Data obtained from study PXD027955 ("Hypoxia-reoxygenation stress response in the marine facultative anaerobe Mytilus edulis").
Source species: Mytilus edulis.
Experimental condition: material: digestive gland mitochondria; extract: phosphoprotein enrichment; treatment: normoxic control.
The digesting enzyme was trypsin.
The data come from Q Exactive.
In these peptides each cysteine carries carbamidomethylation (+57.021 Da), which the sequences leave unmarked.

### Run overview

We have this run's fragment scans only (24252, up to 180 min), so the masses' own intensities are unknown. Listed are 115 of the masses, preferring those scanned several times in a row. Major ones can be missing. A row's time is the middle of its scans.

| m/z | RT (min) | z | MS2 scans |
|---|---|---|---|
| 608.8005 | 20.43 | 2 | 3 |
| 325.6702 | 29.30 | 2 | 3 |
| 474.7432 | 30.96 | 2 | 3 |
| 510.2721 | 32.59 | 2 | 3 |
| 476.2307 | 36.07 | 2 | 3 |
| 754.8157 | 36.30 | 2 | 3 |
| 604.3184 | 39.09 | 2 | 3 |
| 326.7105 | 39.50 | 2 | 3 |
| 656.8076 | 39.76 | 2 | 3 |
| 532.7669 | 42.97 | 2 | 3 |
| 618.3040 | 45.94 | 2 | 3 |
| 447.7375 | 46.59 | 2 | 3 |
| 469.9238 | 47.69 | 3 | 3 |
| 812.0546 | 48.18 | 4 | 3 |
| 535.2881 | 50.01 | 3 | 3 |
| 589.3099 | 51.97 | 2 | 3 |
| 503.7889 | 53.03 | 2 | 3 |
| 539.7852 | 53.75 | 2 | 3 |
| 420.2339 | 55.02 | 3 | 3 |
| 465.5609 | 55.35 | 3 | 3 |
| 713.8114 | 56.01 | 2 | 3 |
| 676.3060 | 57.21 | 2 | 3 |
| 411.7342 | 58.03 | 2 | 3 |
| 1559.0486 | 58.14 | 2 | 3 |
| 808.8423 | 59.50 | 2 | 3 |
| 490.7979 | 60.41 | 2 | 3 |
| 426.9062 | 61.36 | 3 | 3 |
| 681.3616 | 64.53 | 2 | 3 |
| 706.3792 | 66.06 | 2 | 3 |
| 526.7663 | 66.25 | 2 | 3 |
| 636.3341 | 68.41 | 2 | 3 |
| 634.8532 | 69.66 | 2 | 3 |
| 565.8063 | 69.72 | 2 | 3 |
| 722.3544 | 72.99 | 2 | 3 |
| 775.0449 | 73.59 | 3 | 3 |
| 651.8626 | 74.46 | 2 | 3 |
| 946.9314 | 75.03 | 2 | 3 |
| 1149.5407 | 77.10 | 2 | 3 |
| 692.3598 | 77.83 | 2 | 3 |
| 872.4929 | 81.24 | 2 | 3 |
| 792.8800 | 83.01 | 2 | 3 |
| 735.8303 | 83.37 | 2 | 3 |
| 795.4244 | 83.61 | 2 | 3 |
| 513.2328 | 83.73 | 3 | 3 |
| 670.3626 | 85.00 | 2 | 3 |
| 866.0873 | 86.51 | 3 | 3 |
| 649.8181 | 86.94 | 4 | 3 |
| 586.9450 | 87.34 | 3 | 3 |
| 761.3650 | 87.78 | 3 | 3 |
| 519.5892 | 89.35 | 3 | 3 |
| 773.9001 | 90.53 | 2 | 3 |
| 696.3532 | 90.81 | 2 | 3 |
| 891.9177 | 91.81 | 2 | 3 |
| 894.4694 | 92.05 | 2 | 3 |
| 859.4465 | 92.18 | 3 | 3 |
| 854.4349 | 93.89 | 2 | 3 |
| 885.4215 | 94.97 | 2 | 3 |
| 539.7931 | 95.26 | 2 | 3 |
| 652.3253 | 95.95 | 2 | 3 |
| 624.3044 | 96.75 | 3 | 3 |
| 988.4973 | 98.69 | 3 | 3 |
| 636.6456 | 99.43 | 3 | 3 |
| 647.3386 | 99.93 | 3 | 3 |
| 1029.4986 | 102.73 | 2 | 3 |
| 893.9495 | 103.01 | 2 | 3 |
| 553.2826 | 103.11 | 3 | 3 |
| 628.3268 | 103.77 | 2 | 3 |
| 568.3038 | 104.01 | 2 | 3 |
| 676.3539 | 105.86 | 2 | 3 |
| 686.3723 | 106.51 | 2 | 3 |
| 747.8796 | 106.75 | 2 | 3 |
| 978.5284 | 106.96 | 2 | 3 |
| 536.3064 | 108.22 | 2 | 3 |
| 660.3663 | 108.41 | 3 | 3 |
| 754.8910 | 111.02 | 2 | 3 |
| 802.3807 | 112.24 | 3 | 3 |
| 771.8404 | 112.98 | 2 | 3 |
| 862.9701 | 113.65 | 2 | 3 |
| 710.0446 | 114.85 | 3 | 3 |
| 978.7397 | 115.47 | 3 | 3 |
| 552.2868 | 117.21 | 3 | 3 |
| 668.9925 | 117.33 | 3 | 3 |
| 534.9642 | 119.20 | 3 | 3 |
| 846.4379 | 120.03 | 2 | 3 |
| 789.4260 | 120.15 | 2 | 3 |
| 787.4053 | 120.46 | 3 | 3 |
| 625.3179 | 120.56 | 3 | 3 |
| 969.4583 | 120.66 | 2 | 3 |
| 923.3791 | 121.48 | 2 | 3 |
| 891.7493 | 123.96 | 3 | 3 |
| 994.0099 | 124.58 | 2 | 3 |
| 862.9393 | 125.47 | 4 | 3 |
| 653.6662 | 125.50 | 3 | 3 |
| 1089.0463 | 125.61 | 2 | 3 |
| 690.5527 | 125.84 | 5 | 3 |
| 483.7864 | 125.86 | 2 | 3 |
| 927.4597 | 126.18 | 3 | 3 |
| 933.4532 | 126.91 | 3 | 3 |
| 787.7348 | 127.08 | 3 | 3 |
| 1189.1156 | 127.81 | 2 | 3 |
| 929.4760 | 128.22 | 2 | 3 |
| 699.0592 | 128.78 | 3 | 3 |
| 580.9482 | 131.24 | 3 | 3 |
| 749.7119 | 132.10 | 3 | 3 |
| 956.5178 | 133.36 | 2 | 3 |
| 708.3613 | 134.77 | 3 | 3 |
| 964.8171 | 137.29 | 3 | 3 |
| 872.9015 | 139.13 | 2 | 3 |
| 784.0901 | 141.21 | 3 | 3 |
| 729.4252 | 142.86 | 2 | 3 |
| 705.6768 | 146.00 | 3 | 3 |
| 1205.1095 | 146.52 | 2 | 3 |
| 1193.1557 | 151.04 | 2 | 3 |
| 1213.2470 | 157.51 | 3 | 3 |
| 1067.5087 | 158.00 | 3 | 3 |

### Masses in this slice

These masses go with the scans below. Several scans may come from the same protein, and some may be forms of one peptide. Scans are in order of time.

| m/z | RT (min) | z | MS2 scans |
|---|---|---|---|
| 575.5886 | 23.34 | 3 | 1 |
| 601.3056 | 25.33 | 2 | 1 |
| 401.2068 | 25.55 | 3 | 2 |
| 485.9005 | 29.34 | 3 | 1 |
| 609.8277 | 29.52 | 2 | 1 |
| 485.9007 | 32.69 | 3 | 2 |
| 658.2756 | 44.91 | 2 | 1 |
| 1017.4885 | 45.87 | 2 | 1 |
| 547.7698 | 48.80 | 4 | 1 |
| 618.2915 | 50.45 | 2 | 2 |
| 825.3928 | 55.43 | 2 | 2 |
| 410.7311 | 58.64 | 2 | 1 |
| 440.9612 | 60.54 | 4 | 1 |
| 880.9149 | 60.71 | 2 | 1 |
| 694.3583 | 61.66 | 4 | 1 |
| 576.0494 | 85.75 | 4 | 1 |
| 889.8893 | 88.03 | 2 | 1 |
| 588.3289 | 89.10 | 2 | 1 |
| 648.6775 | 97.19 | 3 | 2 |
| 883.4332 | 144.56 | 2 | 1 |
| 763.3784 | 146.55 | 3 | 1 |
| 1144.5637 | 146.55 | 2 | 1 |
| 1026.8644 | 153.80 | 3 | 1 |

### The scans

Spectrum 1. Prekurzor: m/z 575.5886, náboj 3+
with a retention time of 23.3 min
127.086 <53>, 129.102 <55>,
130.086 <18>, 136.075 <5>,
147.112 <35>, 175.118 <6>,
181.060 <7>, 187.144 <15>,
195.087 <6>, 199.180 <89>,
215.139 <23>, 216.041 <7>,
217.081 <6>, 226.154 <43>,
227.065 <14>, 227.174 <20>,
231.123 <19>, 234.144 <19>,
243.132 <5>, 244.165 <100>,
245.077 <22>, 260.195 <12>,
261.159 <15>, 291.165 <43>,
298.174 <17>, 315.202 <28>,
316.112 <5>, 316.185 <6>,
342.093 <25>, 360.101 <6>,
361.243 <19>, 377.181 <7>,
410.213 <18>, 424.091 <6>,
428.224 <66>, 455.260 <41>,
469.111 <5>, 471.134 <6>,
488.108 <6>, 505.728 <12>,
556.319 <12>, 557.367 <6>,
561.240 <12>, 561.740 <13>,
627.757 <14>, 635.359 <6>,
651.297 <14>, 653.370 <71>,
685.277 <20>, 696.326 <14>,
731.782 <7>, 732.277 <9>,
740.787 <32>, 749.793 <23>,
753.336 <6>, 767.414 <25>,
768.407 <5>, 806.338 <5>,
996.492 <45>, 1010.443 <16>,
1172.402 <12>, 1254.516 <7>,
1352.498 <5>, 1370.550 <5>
Candidates: {"IIEDDEY(+79.97)NPKHGSK": "high"}
Assignments: y1-H2O (129.102), y1-NH3 (130.086), immonium Y (136.075), y1 (147.112), int HG (195.087), a2 (199.180), int IE-CO (215.139), immonium Y(ph) (216.041), int ED-CO (217.081), int PK (226.154), int ED-H2O (227.065), b2 (227.174), y2 (234.144), int IE (243.132), int ED (245.077), y3 (291.165), int EDD-H2O (342.093), int EDD (360.101), y4-H2O (410.213), y4 (428.224), int DEY(+79.97) (488.108), y8++ (505.728), y5 (556.319), y9-H2O++ (561.240), y9-H2O++ 13C (561.740), y10++ (627.757), y6-H2O (635.359), y6 (653.370), y11++ (685.277), y12-H2O++ (740.787), y12++ (749.793), y7 (767.414), y13++ (806.338), y8 (1010.443), y10 (1254.516)

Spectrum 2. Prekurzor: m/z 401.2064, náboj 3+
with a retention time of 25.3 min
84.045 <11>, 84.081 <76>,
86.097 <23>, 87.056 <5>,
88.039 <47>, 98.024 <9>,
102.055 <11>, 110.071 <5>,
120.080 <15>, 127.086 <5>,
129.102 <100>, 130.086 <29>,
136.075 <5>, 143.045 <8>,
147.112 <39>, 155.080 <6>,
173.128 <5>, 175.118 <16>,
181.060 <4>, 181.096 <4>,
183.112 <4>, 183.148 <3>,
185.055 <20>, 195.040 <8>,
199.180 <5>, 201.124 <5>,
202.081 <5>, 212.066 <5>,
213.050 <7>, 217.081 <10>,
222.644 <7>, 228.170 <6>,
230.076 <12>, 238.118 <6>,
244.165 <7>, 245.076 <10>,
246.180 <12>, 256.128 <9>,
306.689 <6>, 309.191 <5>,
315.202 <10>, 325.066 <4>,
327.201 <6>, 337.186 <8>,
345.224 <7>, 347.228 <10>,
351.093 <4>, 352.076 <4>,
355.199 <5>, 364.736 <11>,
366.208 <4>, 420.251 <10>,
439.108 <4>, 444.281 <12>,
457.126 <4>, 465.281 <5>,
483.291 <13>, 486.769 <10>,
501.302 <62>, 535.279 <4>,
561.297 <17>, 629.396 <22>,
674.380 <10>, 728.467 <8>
Candidates: {"DNDEVKGPTVK": "high"}
Assignments: immonium E-H2O (84.045), immonium K-NH3 (84.081), immonium N (87.056), a1 (88.039), immonium E (102.055), int GP-CO (127.086), y1-H2O (129.102), y1-NH3 (130.086), y1 (147.112), int GP (155.080), int TV-CO (173.128), int TV-H2O (183.112), int TV (201.124), a2 (202.081), b2-H2O (212.066), b2-NH3 (213.050), int DE-CO (217.081), y4++ (222.644), y2-H2O (228.170), b2 (230.076), int GPT-H2O (238.118), int DE (245.076), y2 (246.180), int GPT (256.128), y6-NH3++ (306.689), y6++ (315.202), y3 (347.228), int GPTV (355.199), y7++ (364.736), y8-H2O++ (420.251), y4 (444.281), y5-H2O (483.291), y9++ (486.769), y5 (501.302), y10-NH3++ (535.279), y6 (629.396), y7 (728.467)

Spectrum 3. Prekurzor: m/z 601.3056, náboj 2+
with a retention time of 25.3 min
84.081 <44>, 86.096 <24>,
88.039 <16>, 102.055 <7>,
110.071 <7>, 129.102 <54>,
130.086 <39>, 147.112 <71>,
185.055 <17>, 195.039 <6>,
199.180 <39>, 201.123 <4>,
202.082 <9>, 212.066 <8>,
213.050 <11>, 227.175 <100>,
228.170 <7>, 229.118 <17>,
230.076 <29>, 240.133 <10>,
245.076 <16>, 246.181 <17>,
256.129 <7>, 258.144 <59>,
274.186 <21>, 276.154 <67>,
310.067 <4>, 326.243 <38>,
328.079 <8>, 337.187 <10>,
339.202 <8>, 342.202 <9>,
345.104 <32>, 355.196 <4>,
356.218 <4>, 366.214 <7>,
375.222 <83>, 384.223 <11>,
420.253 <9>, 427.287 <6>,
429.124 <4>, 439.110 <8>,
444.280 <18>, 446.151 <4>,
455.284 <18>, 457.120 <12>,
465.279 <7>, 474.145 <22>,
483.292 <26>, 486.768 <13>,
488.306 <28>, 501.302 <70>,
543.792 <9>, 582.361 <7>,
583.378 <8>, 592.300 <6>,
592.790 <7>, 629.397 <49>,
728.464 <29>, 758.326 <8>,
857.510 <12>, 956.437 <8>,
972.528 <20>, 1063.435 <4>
The same neutral mass as scan 2, at another charge and at about the same time. The peaks in common include that scan's b2, y1, y2, y4, y5, y6, y7 and y9++.
Candidates: {"DNDEVKGPTVK": "high"}
Assignments: immonium K-NH3 (84.081), a1 (88.039), immonium E (102.055), y1-H2O (129.102), y1-NH3 (130.086), y1 (147.112), int TV (201.123), a2 (202.082), b2-H2O (212.066), b2-NH3 (213.050), y2-H2O (228.170), int EV (229.118), b2 (230.076), int DE (245.076), y2 (246.181), int GPT (256.129), b3-NH3 (328.079), b3 (345.104), int GPTV (355.196), y7-NH3++ (356.218), int KGPT (384.223), y8-H2O++ (420.253), y4 (444.280), a4 (446.151), b4-NH3 (457.120), b4 (474.145), y5-H2O (483.292), y9++ (486.768), y5 (501.302), y10++ (543.792), prec-H2O++ (592.300), prec-NH3++ (592.790), y6 (629.397), y7 (728.464), b7 (758.326), y8 (857.510), b9 (956.437), y9 (972.528)

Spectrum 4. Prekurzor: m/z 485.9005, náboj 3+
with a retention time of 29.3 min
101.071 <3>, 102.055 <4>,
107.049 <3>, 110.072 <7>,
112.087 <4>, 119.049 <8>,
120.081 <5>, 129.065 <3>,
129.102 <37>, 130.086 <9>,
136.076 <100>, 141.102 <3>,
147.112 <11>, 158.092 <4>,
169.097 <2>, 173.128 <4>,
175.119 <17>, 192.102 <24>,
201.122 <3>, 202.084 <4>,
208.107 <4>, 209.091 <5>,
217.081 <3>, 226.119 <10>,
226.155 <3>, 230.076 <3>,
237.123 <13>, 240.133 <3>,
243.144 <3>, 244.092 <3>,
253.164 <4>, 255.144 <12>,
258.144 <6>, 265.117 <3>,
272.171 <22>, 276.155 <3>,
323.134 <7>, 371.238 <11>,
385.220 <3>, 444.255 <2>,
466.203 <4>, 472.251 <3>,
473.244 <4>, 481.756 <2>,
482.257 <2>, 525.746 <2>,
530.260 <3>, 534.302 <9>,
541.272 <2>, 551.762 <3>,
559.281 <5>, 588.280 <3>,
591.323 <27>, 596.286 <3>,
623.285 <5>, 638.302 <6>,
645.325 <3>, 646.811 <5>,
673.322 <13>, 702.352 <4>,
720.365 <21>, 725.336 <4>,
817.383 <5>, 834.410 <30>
Candidates: {"YTN(+0.98)NKNEGYVPR": "low", "YTNN(+0.98)KNEGYVPR": "low"}
These differ only in where the modification sits.
Assignments under the best match: immonium E (102.055), immonium R-NH3 (112.087), immonium Y (136.076), y1-NH3 (158.092), y1 (175.119), int TN(+0.98) (217.081), int N(+0.98)N (230.076), a2 (237.123), int NK (243.144), int NE (244.092), y2-NH3 (255.144), b2 (265.117), y2 (272.171), y3 (371.238), y8-NH3++ (473.244), y8++ (481.756), y8++ 13C (482.257), y9-NH3++ (530.260), y4 (534.302), y5 (591.323), y10++ (596.286), y11-NH3++ (638.302), y11++ (646.811), y6-H2O (702.352), y6 (720.365), y7-NH3 (817.383), y7 (834.410)

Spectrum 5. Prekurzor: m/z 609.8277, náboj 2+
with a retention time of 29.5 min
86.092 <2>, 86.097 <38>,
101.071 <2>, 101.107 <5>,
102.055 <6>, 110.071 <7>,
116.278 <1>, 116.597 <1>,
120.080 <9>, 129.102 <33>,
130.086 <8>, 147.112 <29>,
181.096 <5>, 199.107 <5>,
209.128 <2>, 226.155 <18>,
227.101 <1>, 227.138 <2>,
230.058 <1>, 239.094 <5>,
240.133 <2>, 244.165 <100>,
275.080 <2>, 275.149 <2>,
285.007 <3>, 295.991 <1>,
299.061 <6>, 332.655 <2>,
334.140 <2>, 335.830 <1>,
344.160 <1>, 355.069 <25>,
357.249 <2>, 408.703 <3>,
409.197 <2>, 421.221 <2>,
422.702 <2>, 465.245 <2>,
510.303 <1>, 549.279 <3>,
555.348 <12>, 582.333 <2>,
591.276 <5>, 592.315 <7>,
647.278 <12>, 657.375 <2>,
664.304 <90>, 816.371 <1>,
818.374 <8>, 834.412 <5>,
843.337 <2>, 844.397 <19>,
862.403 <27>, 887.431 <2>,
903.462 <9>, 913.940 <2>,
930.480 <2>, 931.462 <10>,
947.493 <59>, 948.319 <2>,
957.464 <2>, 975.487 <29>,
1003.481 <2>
Candidates: {"RYTQDPTIPK": "high"}
Assignments: immonium L/I (86.097), immonium Q (101.071), immonium K (101.107), y1-H2O (129.102), y1-NH3 (130.086), y1 (147.112), int PT-H2O (181.096), int PT (199.107), y2-H2O (226.155), y2-NH3 (227.138), y2 (244.165), b5++ (332.655), y3 (357.249), b3 (421.221), b7-H2O++ (422.702), b4 (549.279), y5 (555.348), b5-NH3 (647.278), b5 (664.304), a7 (834.412), b7-H2O (844.397), b7 (862.403), a8 (947.493), b8 (975.487)

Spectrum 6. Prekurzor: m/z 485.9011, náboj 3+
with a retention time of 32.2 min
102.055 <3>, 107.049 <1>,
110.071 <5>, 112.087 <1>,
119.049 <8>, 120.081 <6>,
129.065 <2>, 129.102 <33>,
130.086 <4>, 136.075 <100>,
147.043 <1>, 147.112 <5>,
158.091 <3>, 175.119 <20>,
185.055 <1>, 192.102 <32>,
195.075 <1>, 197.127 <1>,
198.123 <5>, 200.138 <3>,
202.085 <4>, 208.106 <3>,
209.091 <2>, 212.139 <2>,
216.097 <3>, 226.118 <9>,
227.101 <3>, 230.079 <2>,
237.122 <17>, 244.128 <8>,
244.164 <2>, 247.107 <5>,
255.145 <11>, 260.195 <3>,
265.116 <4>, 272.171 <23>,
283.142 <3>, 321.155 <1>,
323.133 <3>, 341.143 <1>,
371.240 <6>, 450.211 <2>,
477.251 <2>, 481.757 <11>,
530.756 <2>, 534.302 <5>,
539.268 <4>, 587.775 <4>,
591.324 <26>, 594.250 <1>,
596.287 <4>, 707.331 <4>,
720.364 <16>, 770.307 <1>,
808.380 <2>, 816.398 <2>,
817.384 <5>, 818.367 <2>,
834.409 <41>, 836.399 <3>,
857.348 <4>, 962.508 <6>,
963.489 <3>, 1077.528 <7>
Candidates: {"YTNN(+0.98)KNEGYVPR": "high"}
Assignments: immonium E (102.055), immonium R-NH3 (112.087), immonium Y (136.075), y1-NH3 (158.091), y1 (175.119), int VP (197.127), int TN (216.097), a2 (237.122), int N(+0.98)K (244.128), b2-H2O (247.107), y2-NH3 (255.145), b2 (265.116), y2 (272.171), y3 (371.240), y8++ (481.757), y9-NH3++ (530.756), y4 (534.302), y9++ (539.268), y10-NH3++ (587.775), y5 (591.324), y10++ (596.287), y6 (720.364), y7-H2O (816.398), y7-NH3 (817.384), y7 (834.409), y8 (962.508), y9 (1077.528)

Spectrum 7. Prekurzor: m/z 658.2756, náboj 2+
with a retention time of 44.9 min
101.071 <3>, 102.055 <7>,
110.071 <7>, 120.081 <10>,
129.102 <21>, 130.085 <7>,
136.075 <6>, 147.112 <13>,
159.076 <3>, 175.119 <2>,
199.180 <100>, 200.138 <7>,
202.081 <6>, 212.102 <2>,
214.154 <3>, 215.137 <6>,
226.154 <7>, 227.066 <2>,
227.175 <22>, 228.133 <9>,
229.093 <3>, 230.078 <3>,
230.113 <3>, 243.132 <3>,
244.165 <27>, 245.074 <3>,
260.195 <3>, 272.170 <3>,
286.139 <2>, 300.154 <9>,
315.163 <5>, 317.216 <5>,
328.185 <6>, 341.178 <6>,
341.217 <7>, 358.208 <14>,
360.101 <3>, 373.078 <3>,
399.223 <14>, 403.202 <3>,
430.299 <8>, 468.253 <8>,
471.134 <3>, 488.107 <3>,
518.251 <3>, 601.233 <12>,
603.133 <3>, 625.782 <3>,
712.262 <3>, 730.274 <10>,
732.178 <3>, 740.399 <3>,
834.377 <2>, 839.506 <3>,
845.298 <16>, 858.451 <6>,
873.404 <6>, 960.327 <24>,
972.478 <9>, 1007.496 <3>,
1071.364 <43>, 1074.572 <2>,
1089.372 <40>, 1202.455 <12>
Relative to scan 1, this peptide measures about 409.21 Da lighter. The peaks in common include that scan's b2 and y1. Moved by the same mass: scan 1's y6 to 244.165 (y2 here), y7 to 358.208 (y3 here), y8 to 601.233 (y4 here), y10 to 845.298 (y6 here).
Candidates: {"IIEDDEY(+79.97)NPK": "high"}
Assignments: immonium E (102.055), y1-H2O (129.102), y1-NH3 (130.085), immonium Y (136.075), y1 (147.112), a2 (199.180), int NP (212.102), int IE-CO (215.137), y2-H2O (226.154), int ED-H2O (227.066), b2 (227.175), int IE (243.132), y2 (244.165), int ED (245.074), y3-NH3 (341.178), y3 (358.208), int EDD (360.101), int EY(+79.97) (373.078), int DEY(+79.97) (488.107), y4 (601.233), int DDEY(+79.97) (603.133), y5-H2O (712.262), y5 (730.274), y6 (845.298), y7 (960.327), y8-H2O (1071.364), y8 (1089.372), y9 (1202.455)

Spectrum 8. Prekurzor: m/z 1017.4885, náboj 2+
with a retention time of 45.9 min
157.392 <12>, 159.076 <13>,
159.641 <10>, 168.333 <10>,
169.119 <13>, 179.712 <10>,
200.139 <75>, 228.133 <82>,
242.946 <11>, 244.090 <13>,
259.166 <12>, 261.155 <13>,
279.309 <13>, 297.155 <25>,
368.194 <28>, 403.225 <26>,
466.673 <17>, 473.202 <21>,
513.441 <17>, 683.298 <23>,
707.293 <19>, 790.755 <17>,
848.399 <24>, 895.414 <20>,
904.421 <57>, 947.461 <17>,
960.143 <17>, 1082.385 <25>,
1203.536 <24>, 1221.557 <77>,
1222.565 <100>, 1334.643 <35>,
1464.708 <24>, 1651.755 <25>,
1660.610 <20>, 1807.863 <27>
Candidates: {"NISAANELSSGAASDDKAANK": "fairly high"}
Assignments: int SA (159.076), a2 (200.139), b2 (228.133), int NE (244.090), y2 (261.155), b3-H2O (297.155), b4-H2O (368.194), y4 (403.225), b7-NH3 (683.298), y8 (848.399), y19-NH3++ (895.414), y13-H2O (1203.536), y13 (1221.557), y13 13C (1222.565), y14 (1334.643)

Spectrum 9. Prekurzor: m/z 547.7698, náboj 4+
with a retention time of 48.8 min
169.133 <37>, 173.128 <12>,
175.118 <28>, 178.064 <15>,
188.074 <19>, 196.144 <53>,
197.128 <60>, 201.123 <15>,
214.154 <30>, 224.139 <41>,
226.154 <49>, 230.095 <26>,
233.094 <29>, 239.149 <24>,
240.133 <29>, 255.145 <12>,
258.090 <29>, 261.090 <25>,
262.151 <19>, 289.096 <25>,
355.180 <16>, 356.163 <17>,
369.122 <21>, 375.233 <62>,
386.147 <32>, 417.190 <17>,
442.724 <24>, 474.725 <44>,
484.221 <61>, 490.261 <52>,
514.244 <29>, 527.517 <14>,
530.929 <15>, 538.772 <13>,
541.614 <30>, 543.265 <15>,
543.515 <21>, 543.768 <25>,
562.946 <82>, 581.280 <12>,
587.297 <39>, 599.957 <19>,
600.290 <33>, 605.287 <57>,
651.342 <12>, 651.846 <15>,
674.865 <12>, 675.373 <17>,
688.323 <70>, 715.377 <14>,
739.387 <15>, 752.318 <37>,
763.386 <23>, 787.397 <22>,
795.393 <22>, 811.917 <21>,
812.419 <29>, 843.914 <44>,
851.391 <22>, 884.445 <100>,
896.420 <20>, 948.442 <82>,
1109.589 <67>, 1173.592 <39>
Candidates: {"QLMEPCQKPKPVM(+15.99)DDLSR": "high"}
Assignments: int PV-CO (169.133), int LS-CO (173.128), y1 (175.118), int PV (197.128), int LS (201.123), a2 (214.154), b2-H2O (224.139), int KP (226.154), int PC-CO (230.095), int ME-CO (233.094), int PC (258.090), int ME (261.090), y2 (262.151), int CQ (289.096), b3-H2O (355.180), b3-NH3 (356.163), y3 (375.233), int PCQ (386.147), y7-H2O++ (417.190), y8-CH4SO++ (442.724), y8++ (474.725), b4-H2O (484.221), y4 (490.261), int PCQK (514.244), y9++ (538.772), prec-H2O++++ (543.265), prec-NH3++++ (543.515), prec-NH3++++ 13C (543.768), y14+++ (562.946), b5-H2O (581.280), y10++ (587.297), y5 (605.287), y11++ (651.342), y11++ 13C (651.846), y6-CH4SO (688.323), y12++ (715.377), int PCQKPK (739.387), y6 (752.318), y13-CH4SO++ (763.386), y7-CH4SO (787.397), y13++ (795.393), y14-CH4SO++ (811.917), y14-CH4SO++ 13C (812.419), y14++ (843.914), y7 (851.391), y8-CH4SO (884.445), y8 (948.442), y10-CH4SO (1109.589), y10 (1173.592)

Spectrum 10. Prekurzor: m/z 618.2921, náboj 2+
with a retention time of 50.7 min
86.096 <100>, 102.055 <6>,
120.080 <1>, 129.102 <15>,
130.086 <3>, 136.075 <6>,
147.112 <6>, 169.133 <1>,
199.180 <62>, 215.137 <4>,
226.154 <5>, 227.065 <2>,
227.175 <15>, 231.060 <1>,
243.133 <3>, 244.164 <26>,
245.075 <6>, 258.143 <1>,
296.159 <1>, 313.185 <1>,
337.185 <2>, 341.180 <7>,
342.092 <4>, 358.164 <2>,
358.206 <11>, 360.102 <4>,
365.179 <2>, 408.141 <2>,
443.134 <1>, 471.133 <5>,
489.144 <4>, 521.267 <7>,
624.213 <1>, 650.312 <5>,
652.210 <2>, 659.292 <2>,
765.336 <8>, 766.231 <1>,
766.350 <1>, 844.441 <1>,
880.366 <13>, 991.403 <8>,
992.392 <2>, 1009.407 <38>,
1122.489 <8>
Relative to scan 7, the neutral mass is about 79.97 Da lighter. Recurring here: that scan's b2, y1, y2 and y3. Shifted by that mass: scan 7's y4 to 521.267, y5 to 650.312, y6 to 765.336, y7 to 880.366, y8 to 1009.407.
Candidates: {"IIEDDEYNPK": "high"}
Assignments: immonium L/I (86.096), immonium E (102.055), y1-H2O (129.102), y1-NH3 (130.086), immonium Y (136.075), y1 (147.112), a2 (199.180), int IE-CO (215.137), y2-H2O (226.154), int ED-H2O (227.065), b2 (227.175), int DD (231.060), int IE (243.133), y2 (244.164), int ED (245.075), y3-NH3 (341.180), int EDD-H2O (342.092), y3 (358.206), int EDD (360.102), int DEY (408.141), int EDDE (489.144), y4 (521.267), y5 (650.312), y6 (765.336), y7 (880.366), y8-H2O (991.403), y8 (1009.407), y9 (1122.489)

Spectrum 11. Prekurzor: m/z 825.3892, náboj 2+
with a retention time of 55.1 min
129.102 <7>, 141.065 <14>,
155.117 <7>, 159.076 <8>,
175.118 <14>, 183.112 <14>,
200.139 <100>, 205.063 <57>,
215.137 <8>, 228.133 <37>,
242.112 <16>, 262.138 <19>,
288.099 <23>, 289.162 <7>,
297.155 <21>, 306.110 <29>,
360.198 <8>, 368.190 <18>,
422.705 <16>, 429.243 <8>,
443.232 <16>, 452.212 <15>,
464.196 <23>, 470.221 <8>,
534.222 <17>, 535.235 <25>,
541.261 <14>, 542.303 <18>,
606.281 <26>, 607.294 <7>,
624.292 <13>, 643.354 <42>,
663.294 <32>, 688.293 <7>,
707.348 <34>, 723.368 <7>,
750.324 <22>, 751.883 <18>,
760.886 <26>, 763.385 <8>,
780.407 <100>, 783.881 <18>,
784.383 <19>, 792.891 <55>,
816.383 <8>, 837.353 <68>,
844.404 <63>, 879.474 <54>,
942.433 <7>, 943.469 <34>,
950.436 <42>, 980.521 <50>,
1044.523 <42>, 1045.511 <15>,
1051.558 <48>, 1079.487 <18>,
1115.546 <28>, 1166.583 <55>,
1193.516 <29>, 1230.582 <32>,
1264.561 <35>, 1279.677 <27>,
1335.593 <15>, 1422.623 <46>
Against scan 8, this peptide measures about 384.20 Da lighter. Recurring here: scan 8's b2. Shifted by that mass: that scan's y8 to 464.196 (y4 here), y13 to 837.353 (y9 here), y14 to 950.436 (y10 here).
Candidates: {"NISAANELSSGAASDDK": "fairly high"}
Assignments: y1-H2O (129.102), a2 (200.139), b2 (228.133), y2 (262.138), b3-H2O (297.155), b4-H2O (368.190), y4 (464.196), y5 (535.235), y6 (606.281), y7 (663.294), y8 (750.324), prec-H2O++ (816.383), y9 (837.353), y10 (950.436), y11 (1079.487), b12 (1115.546), y12 (1193.516), y13 (1264.561), y14 (1335.593), y15 (1422.623)

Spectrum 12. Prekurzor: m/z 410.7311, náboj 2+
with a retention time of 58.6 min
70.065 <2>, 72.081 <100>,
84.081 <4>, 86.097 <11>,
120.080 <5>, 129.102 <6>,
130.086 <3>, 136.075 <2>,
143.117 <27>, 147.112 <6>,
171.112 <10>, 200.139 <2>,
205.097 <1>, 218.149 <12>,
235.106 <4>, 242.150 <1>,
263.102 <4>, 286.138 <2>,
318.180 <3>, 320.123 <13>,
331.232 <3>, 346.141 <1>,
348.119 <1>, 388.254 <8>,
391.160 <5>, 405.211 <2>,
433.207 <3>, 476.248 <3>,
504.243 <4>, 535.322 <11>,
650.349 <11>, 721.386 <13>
Candidates: {"VADFGLAK": "high"}
Assignments: immonium V (72.081), immonium K-NH3 (84.081), immonium L/I (86.097), immonium F (120.080), y1-H2O (129.102), y1-NH3 (130.086), a2 (143.117), y1 (147.112), b2 (171.112), y2-H2O (200.139), int FG (205.097), y2 (218.149), int DF-CO (235.106), int GLA (242.150), int DF (263.102), b3 (286.138), int FGL (318.180), int DFG (320.123), y3 (331.232), y4 (388.254), int ADFG (391.160), a4 (405.211), b4 (433.207), y5 (535.322), y6 (650.349), y7 (721.386)

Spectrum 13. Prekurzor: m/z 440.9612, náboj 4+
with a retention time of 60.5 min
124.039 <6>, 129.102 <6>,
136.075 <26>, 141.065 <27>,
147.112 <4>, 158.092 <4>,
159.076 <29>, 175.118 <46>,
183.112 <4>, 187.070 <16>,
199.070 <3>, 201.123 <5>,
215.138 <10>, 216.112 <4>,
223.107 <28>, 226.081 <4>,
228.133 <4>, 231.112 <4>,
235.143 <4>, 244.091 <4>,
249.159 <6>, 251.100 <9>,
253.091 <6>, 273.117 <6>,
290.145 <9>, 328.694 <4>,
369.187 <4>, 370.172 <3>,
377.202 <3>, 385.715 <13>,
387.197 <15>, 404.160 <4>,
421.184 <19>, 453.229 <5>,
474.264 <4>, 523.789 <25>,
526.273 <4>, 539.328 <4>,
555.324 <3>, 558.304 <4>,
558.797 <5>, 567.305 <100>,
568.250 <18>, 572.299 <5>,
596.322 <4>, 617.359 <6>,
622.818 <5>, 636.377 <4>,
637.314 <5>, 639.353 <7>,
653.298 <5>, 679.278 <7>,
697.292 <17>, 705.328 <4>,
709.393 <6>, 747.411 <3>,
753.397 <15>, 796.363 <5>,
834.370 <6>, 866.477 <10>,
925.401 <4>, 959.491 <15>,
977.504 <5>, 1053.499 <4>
Candidates: {"IENVHDKEVEFMDR": "high"}
Assignments: y1-NH3 (158.092), y1 (175.118), a2 (215.138), y2-NH3 (273.117), y2 (290.145), y3-NH3 (404.160), y3 (421.184), y4 (568.250), y10++ (653.298), y5-H2O (679.278), y5 (697.292), y6 (796.363), y7 (925.401), y8 (1053.499)

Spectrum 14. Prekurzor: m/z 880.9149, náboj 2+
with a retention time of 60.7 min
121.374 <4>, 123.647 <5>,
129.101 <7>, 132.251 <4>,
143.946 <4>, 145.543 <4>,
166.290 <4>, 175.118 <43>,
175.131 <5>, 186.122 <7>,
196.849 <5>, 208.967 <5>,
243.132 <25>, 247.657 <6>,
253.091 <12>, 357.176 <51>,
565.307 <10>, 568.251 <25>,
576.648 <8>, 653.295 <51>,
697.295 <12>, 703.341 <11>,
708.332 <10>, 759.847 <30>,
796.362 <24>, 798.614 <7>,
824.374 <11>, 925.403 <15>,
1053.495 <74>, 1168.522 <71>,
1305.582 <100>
Same neutral mass as scan 13, at another charge and at about the same time. The peaks in common include that scan's y1, y4, y5, y6, y7, y8 and y10++.
Candidates: {"IENVHDKEVEFMDR": "high"}
Assignments: y1 (175.118), b2 (243.132), int HD (253.091), b3 (357.176), y4 (568.251), y10++ (653.295), y5 (697.295), b6 (708.332), y12++ (759.847), y6 (796.362), y13++ (824.374), y7 (925.403), y8 (1053.495), y9 (1168.522), y10 (1305.582)

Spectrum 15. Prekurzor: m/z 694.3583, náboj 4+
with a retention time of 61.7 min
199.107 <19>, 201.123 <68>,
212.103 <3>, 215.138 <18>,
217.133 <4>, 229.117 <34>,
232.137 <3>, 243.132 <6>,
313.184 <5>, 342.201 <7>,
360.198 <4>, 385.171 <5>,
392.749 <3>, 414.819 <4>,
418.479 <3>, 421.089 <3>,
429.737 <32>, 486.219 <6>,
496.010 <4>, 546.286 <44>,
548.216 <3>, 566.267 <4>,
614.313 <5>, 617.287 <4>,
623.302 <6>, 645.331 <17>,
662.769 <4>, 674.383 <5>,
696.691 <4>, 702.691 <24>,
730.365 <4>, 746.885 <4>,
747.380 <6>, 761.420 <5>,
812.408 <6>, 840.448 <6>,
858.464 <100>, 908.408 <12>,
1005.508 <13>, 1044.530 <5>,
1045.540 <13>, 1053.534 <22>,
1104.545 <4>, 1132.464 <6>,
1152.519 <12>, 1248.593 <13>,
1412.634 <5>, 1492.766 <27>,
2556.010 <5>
Candidates: {"DIIEPTPSAETKPSYTSVPSKPSGTGK": "fairly high"}
Assignments: int PT (199.107), a2 (201.123), int IE-CO (215.138), b2 (229.117), int IE (243.132), int KPS (313.184), b3 (342.201), int PSAE (385.171), y9++ (429.737), int PSAET (486.219), y6 (546.286), int PSAETK (614.313), y7 (674.383), y21+++ (702.691), y15++ (746.885), y15++ 13C (747.380), y8 (761.420), y9-H2O (840.448), y9 (858.464), y21-H2O++ (1044.530), y21++ (1053.534), y15 (1492.766)

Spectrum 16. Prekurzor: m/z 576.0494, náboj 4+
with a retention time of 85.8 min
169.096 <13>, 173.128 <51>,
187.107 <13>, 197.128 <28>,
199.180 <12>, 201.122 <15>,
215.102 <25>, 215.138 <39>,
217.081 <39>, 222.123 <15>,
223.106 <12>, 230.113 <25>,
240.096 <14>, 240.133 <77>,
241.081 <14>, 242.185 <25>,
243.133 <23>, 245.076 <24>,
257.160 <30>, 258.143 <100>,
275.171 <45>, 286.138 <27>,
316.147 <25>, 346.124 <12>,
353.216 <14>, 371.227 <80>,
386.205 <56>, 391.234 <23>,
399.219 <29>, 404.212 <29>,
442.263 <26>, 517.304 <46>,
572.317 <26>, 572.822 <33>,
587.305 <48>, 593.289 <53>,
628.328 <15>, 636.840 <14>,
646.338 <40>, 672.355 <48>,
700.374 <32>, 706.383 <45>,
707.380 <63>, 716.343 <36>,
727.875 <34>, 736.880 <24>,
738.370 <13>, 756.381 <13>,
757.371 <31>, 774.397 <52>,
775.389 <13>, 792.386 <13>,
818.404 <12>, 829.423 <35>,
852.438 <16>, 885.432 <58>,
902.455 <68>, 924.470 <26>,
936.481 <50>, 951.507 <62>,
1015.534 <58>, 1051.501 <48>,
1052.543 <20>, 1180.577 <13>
Candidates: {"IKEITDEEAEKIQQEIEQK": "high"}
Assignments: int IT-H2O (197.128), int IT (215.138), int TD (217.081), b2 (242.185), int EI (243.133), int DE (245.076), y2-H2O (257.160), y2-NH3 (258.143), y2 (275.171), int TDE (346.124), b3-H2O (353.216), b3 (371.227), y3-H2O (386.205), y3 (404.212), int AEKI (442.263), y9++ (572.317), y9++ 13C (572.822), y5-H2O (628.328), y10++ (636.840), y5 (646.338), y11++ (672.355), y12-H2O++ (727.875), y12++ (736.880), y6-H2O (756.381), y6-NH3 (757.371), y6 (774.397), b7 (829.423), y7-NH3 (885.432), y7 (902.455), y8 (1015.534)

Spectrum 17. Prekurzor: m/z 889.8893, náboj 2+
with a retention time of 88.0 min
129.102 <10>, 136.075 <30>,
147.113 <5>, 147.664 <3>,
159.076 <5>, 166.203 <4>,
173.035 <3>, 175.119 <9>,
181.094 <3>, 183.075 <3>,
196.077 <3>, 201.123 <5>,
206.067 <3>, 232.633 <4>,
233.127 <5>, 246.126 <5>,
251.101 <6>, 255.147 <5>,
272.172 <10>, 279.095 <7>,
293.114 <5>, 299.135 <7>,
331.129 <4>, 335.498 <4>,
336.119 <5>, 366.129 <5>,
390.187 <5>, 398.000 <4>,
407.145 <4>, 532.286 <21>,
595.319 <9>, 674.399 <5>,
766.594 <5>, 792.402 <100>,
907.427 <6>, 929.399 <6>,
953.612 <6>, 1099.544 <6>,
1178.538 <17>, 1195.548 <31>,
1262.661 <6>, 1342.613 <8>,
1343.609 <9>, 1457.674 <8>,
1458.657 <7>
Candidates: {"ASYDFSSNDPYPYPR": "high"}
Assignments: immonium Y (136.075), b2 (159.076), y1 (175.119), int SY (251.101), y2-NH3 (255.147), y2 (272.172), int YD (279.095), int SYD (366.129), y4 (532.286), y6 (792.402), y7 (907.427), y10 (1195.548), y11 (1342.613), y11 13C (1343.609)

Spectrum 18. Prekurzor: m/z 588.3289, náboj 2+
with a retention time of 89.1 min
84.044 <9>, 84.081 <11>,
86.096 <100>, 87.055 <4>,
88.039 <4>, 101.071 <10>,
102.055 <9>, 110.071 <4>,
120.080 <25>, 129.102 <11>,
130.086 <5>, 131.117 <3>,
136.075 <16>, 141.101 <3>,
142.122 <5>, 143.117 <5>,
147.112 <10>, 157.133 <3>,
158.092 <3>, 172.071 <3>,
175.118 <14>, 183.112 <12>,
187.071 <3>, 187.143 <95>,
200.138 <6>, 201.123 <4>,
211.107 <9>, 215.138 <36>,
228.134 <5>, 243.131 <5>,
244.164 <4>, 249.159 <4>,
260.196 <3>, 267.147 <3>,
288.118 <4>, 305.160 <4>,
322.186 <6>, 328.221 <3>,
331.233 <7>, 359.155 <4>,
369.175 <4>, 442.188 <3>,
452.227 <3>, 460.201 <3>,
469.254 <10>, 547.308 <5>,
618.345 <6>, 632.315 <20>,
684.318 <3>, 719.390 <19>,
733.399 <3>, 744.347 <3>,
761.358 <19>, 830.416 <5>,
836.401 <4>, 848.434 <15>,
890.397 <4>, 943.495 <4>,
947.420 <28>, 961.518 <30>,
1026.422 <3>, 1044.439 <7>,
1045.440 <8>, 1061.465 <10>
Candidates: {"TILETATDAIK": "high"}
Assignments: immonium E-H2O (84.044), immonium K-NH3 (84.081), immonium L/I (86.096), immonium D (88.039), immonium E (102.055), y1-H2O (129.102), y1-NH3 (130.086), y1 (147.112), int DA (187.071), a2 (187.143), b2 (215.138), int LE (243.131), y2 (260.196), int ATD (288.118), b3 (328.221), y3 (331.233), int ATDA (359.155), y5 (547.308), y6 (618.345), y7 (719.390), y8-H2O (830.416), y8 (848.434), y9 (961.518)
Looks chimeric with: LNGEEYFFR, charge 2, m/z 587.78; its peaks: y1 (175.118), b2 (228.134), y2 (322.186), y3 (469.254), y4 (632.315), y5 (761.358), y6 (890.397), y7 (947.420), y8 (1061.465)

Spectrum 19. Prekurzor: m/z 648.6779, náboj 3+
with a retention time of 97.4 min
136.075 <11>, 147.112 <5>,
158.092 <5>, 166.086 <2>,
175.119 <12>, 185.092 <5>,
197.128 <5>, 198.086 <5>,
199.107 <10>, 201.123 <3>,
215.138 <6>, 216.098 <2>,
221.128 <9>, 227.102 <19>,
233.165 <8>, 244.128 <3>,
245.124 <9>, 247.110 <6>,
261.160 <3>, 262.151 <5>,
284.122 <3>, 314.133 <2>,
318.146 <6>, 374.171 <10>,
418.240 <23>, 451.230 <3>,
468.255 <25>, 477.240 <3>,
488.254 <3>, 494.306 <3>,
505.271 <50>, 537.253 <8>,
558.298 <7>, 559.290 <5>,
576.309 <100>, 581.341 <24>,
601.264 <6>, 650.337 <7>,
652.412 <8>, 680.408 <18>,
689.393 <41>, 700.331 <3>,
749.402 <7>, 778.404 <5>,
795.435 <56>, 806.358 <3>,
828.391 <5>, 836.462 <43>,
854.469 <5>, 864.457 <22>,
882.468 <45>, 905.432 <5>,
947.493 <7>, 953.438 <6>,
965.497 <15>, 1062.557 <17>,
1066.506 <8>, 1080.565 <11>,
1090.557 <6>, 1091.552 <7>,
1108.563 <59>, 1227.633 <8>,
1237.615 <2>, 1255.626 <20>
Candidates: {"RPVDLVDSPEFIASGVSR": "high"}
Assignments: y1-NH3 (158.092), y1 (175.119), int SP (185.092), int PV (197.128), int ASG-H2O (198.086), int PE-CO (199.107), int ASG (216.098), int PE (227.102), int FI-CO (233.165), int SGV (244.128), y2-NH3 (245.124), int FI (261.160), y2 (262.151), int SPE (314.133), int PEF (374.171), y4 (418.240), b4-NH3 (451.230), b4 (468.255), y5 (505.271), y6-H2O (558.298), y6 (576.309), b5 (581.341), a6 (652.412), b6 (680.408), y7 (689.393), b7-NH3 (778.404), b7 (795.435), y8 (836.462), a8 (854.469), b8-H2O (864.457), b8 (882.468), y9-H2O (947.493), y9 (965.497), y10 (1062.557), a10 (1080.565), b10-H2O (1090.557), b10-H2O 13C (1091.552), b10 (1108.563), a11 (1227.633), b11-H2O (1237.615), b11 (1255.626)

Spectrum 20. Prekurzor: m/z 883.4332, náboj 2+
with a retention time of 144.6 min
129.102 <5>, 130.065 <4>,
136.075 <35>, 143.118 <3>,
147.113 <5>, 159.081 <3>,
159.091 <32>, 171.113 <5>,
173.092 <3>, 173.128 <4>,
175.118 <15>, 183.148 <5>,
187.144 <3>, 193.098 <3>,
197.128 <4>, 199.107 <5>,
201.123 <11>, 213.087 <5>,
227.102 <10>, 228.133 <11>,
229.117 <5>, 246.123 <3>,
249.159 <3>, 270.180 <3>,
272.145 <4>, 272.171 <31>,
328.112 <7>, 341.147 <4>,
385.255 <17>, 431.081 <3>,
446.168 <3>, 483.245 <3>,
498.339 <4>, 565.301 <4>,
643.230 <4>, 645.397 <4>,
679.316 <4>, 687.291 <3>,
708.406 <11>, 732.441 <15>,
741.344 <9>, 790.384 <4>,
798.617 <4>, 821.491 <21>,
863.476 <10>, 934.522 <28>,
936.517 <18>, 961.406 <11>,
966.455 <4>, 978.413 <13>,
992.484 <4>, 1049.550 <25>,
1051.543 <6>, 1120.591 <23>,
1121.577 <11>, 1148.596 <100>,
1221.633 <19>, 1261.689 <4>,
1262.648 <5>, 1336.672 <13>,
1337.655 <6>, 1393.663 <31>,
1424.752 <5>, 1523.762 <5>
Candidates: {"VSWGDTADAMSFIIPR": "high"}
Assignments: immonium W (159.091), y1 (175.118), y2 (272.171), y3 (385.255), int SWGD (446.168), y4 (498.339), y5 (645.397), y6 (732.441), y14++ (790.384), y7 (863.476), y8 (934.522), y9 (1049.550), y10 (1120.591), y11 (1221.633), y12 (1336.672), y13 (1393.663)

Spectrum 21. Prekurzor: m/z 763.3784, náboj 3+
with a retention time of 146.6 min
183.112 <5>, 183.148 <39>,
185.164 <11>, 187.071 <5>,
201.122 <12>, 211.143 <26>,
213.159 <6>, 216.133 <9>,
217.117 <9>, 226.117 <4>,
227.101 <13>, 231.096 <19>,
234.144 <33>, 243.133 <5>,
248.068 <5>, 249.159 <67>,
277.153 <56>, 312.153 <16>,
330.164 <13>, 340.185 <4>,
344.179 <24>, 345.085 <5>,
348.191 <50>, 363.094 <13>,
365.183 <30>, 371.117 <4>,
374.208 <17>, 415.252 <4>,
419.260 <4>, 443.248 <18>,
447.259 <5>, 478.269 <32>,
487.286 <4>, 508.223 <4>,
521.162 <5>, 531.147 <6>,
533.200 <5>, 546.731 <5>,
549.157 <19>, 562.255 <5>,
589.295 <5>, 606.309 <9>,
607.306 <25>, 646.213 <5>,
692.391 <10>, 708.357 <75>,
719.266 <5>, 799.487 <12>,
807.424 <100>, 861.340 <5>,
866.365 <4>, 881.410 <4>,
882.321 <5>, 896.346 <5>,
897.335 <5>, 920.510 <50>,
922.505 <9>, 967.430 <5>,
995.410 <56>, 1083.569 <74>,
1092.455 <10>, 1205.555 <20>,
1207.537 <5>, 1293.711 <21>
Candidates: {"LYAVCSDGEPIYIVTELMSK": "high"}
Assignments: int VT-H2O (183.112), int PI-CO (183.148), int IV-CO (185.164), int GE (187.071), int VT (201.122), int PI (211.143), int IV (213.159), y2-H2O (216.133), y2-NH3 (217.117), int EP (227.101), int TE (231.096), y2 (234.144), int EL (243.133), int CS (248.068), a2 (249.159), b2 (277.153), int VTE-H2O (312.153), int VTE (330.164), int EPI (340.185), int TEL (344.179), int CSD-H2O (345.085), b3 (348.191), int CSD (363.094), y3 (365.183), int PIY (374.208), int IVTE (443.248), b4 (447.259), y4 (478.269), int PIYI (487.286), y5-H2O (589.295), y5 (607.306), y6 (708.357), y7 (807.424), b8 (866.365), y8 (920.510), b9 (995.410), y9 (1083.569), b10 (1092.455), b11 (1205.555), y11 (1293.711)

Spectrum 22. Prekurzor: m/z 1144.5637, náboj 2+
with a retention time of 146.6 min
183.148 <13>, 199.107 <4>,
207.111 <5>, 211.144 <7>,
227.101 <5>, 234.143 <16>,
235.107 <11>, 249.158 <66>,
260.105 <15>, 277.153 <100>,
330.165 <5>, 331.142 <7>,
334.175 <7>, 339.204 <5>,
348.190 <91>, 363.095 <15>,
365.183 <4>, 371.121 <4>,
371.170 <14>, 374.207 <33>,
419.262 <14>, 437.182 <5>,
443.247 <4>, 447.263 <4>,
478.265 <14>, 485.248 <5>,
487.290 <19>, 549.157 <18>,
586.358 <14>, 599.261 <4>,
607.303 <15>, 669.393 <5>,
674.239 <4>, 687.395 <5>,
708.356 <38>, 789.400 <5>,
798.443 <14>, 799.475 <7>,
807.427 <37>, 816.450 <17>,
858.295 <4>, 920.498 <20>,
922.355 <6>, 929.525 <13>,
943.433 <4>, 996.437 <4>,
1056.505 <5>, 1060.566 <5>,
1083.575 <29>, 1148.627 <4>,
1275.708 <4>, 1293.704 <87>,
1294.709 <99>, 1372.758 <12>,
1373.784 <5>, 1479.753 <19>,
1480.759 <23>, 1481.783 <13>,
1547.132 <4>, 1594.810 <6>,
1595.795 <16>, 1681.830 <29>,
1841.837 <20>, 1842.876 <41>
Same neutral mass as scan 21, at another charge and at about the same time. Recurring here: that scan's y2, y3, y4, y6, y7, y8, y9 and y11.
Candidates: {"LYAVCSDGEPIYIVTELMSK": "high"}
Assignments: int PI-CO (183.148), int EP-CO (199.107), int YA-CO (207.111), int PI (211.144), int EP (227.101), y2 (234.143), int YA (235.107), a2 (249.158), int VC (260.105), b2 (277.153), int VTE (330.165), int AVC (331.142), int YAV (334.175), b3 (348.190), int CSD (363.095), y3 (365.183), int PIY (374.207), a4 (419.262), int IVTE (443.247), b4 (447.263), y4 (478.265), int PIYI (487.290), int PIYIV (586.358), b5 (607.303), y6 (708.356), y14-NH3++ (789.400), y7 (807.427), y8 (920.498), y9 (1083.575), y11-H2O (1275.708), y11 (1293.704), y11 13C (1294.709), y13 (1479.753), y13 13C (1480.759), y14 (1594.810), b15 (1681.830), y16 (1841.837)

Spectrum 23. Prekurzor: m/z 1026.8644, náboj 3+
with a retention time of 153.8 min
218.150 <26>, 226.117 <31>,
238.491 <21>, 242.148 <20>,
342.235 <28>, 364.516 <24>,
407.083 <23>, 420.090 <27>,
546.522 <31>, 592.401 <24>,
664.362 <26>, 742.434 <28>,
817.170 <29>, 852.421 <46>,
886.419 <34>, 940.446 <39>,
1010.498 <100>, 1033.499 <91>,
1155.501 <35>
Candidates: {"SDEGQQLKFPQLVDVAAQIASGMGFLEAK at M+1": "low"}
Assignments: y2 (218.150), int PQ (226.117), int QL (242.148), y6 (664.362), y8 (852.421), b8 (886.419), y10 (1010.498), b9 (1033.499)

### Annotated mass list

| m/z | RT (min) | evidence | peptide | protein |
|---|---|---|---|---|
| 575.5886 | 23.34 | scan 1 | IIEDDEY(+79.97)NPKHGSK | Tyrosine-protein kinase (A0A8S3Q462) |
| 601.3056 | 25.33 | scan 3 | DNDEVKGPTVK | Tyrosine-protein kinase (A0A8S3Q462) |
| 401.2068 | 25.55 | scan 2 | DNDEVKGPTVK | Tyrosine-protein kinase (A0A8S3Q462) |
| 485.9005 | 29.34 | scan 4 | YTN(+0.98)NKNEGYVPR (site uncertain) | Tyrosine-protein kinase (A0A8S3Q462) |
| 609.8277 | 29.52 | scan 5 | RYTQDPTIPK | Tyrosine-protein kinase (A0A8S3Q462) |
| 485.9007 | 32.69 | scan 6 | YTNN(+0.98)KNEGYVPR | Tyrosine-protein kinase (A0A8S3Q462) |
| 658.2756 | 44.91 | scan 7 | IIEDDEY(+79.97)NPK | Tyrosine-protein kinase (A0A8S3Q462) |
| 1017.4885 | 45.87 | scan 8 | NISAANELSSGAASDDKAANK | Tyrosine-protein kinase (A0A8S3Q462) |
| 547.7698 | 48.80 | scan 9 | QLMEPCQKPKPVM(+15.99)DDLSR | Tyrosine-protein kinase (A0A8S3Q462) |
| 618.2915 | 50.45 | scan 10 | IIEDDEYNPK | Tyrosine-protein kinase (A0A8S3Q462) |
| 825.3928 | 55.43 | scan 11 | NISAANELSSGAASDDK | Tyrosine-protein kinase (A0A8S3Q462) |
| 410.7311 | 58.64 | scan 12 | VADFGLAK | Tyrosine-protein kinase (A0A8S3Q462) |
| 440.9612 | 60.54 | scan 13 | IENVHDKEVEFMDR | MRPS27 (A0A8S3UC83) |
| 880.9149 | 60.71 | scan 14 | IENVHDKEVEFMDR | MRPS27 (A0A8S3UC83) |
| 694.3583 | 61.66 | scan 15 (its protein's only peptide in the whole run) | DIIEPTPSAETKPSYTSVPSKPSGTGK | Coatomer subunit delta (A0A8S3VPZ7) (rests on one peptide) |
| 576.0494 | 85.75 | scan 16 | IKEITDEEAEKIQQEIEQK | Nuclear migration protein nudC (A0A8S3PMK0) |
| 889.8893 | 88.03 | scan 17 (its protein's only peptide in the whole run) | ASYDFSSNDPYPYPR | Neuroendocrine convertase 2 (A0A8S3UBI7) (rests on one peptide) |
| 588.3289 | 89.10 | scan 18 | TILETATDAIK | Choline transporter-like protein (A0A8S3VKY0) |
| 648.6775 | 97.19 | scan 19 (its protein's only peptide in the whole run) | RPVDLVDSPEFIASGVSR | non-specific serine/threonine protein kinase (A0A8S3Q152) (rests on one peptide) |
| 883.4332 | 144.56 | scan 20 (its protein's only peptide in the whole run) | VSWGDTADAMSFIIPR | Gamma-secretase subunit PEN-2 (A0A8S3TW81) (rests on one peptide) |
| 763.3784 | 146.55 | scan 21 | LYAVCSDGEPIYIVTELMSK | Tyrosine-protein kinase (A0A8S3Q462) |
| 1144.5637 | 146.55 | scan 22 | LYAVCSDGEPIYIVTELMSK | Tyrosine-protein kinase (A0A8S3Q462) |
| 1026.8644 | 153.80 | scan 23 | SDEGQQLKFPQLVDVAAQIASGMGFLEAK at M+1 (uncertain) | Tyrosine-protein kinase (A0A8S3Q462), if the peptide is right |

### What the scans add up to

- Scans 1, 2, 3, 4, 5, 6, 7, 8, 9, 10, 11, 12, 21 and 22: 10 peptides of Tyrosine-protein kinase (MEDL_6393, A0A8S3Q462). These scans cover residues 35-65, 110-121, 177-187, 228-245, 316-335 and 394-415 of its 525 residues. Scan 23 may belong here too.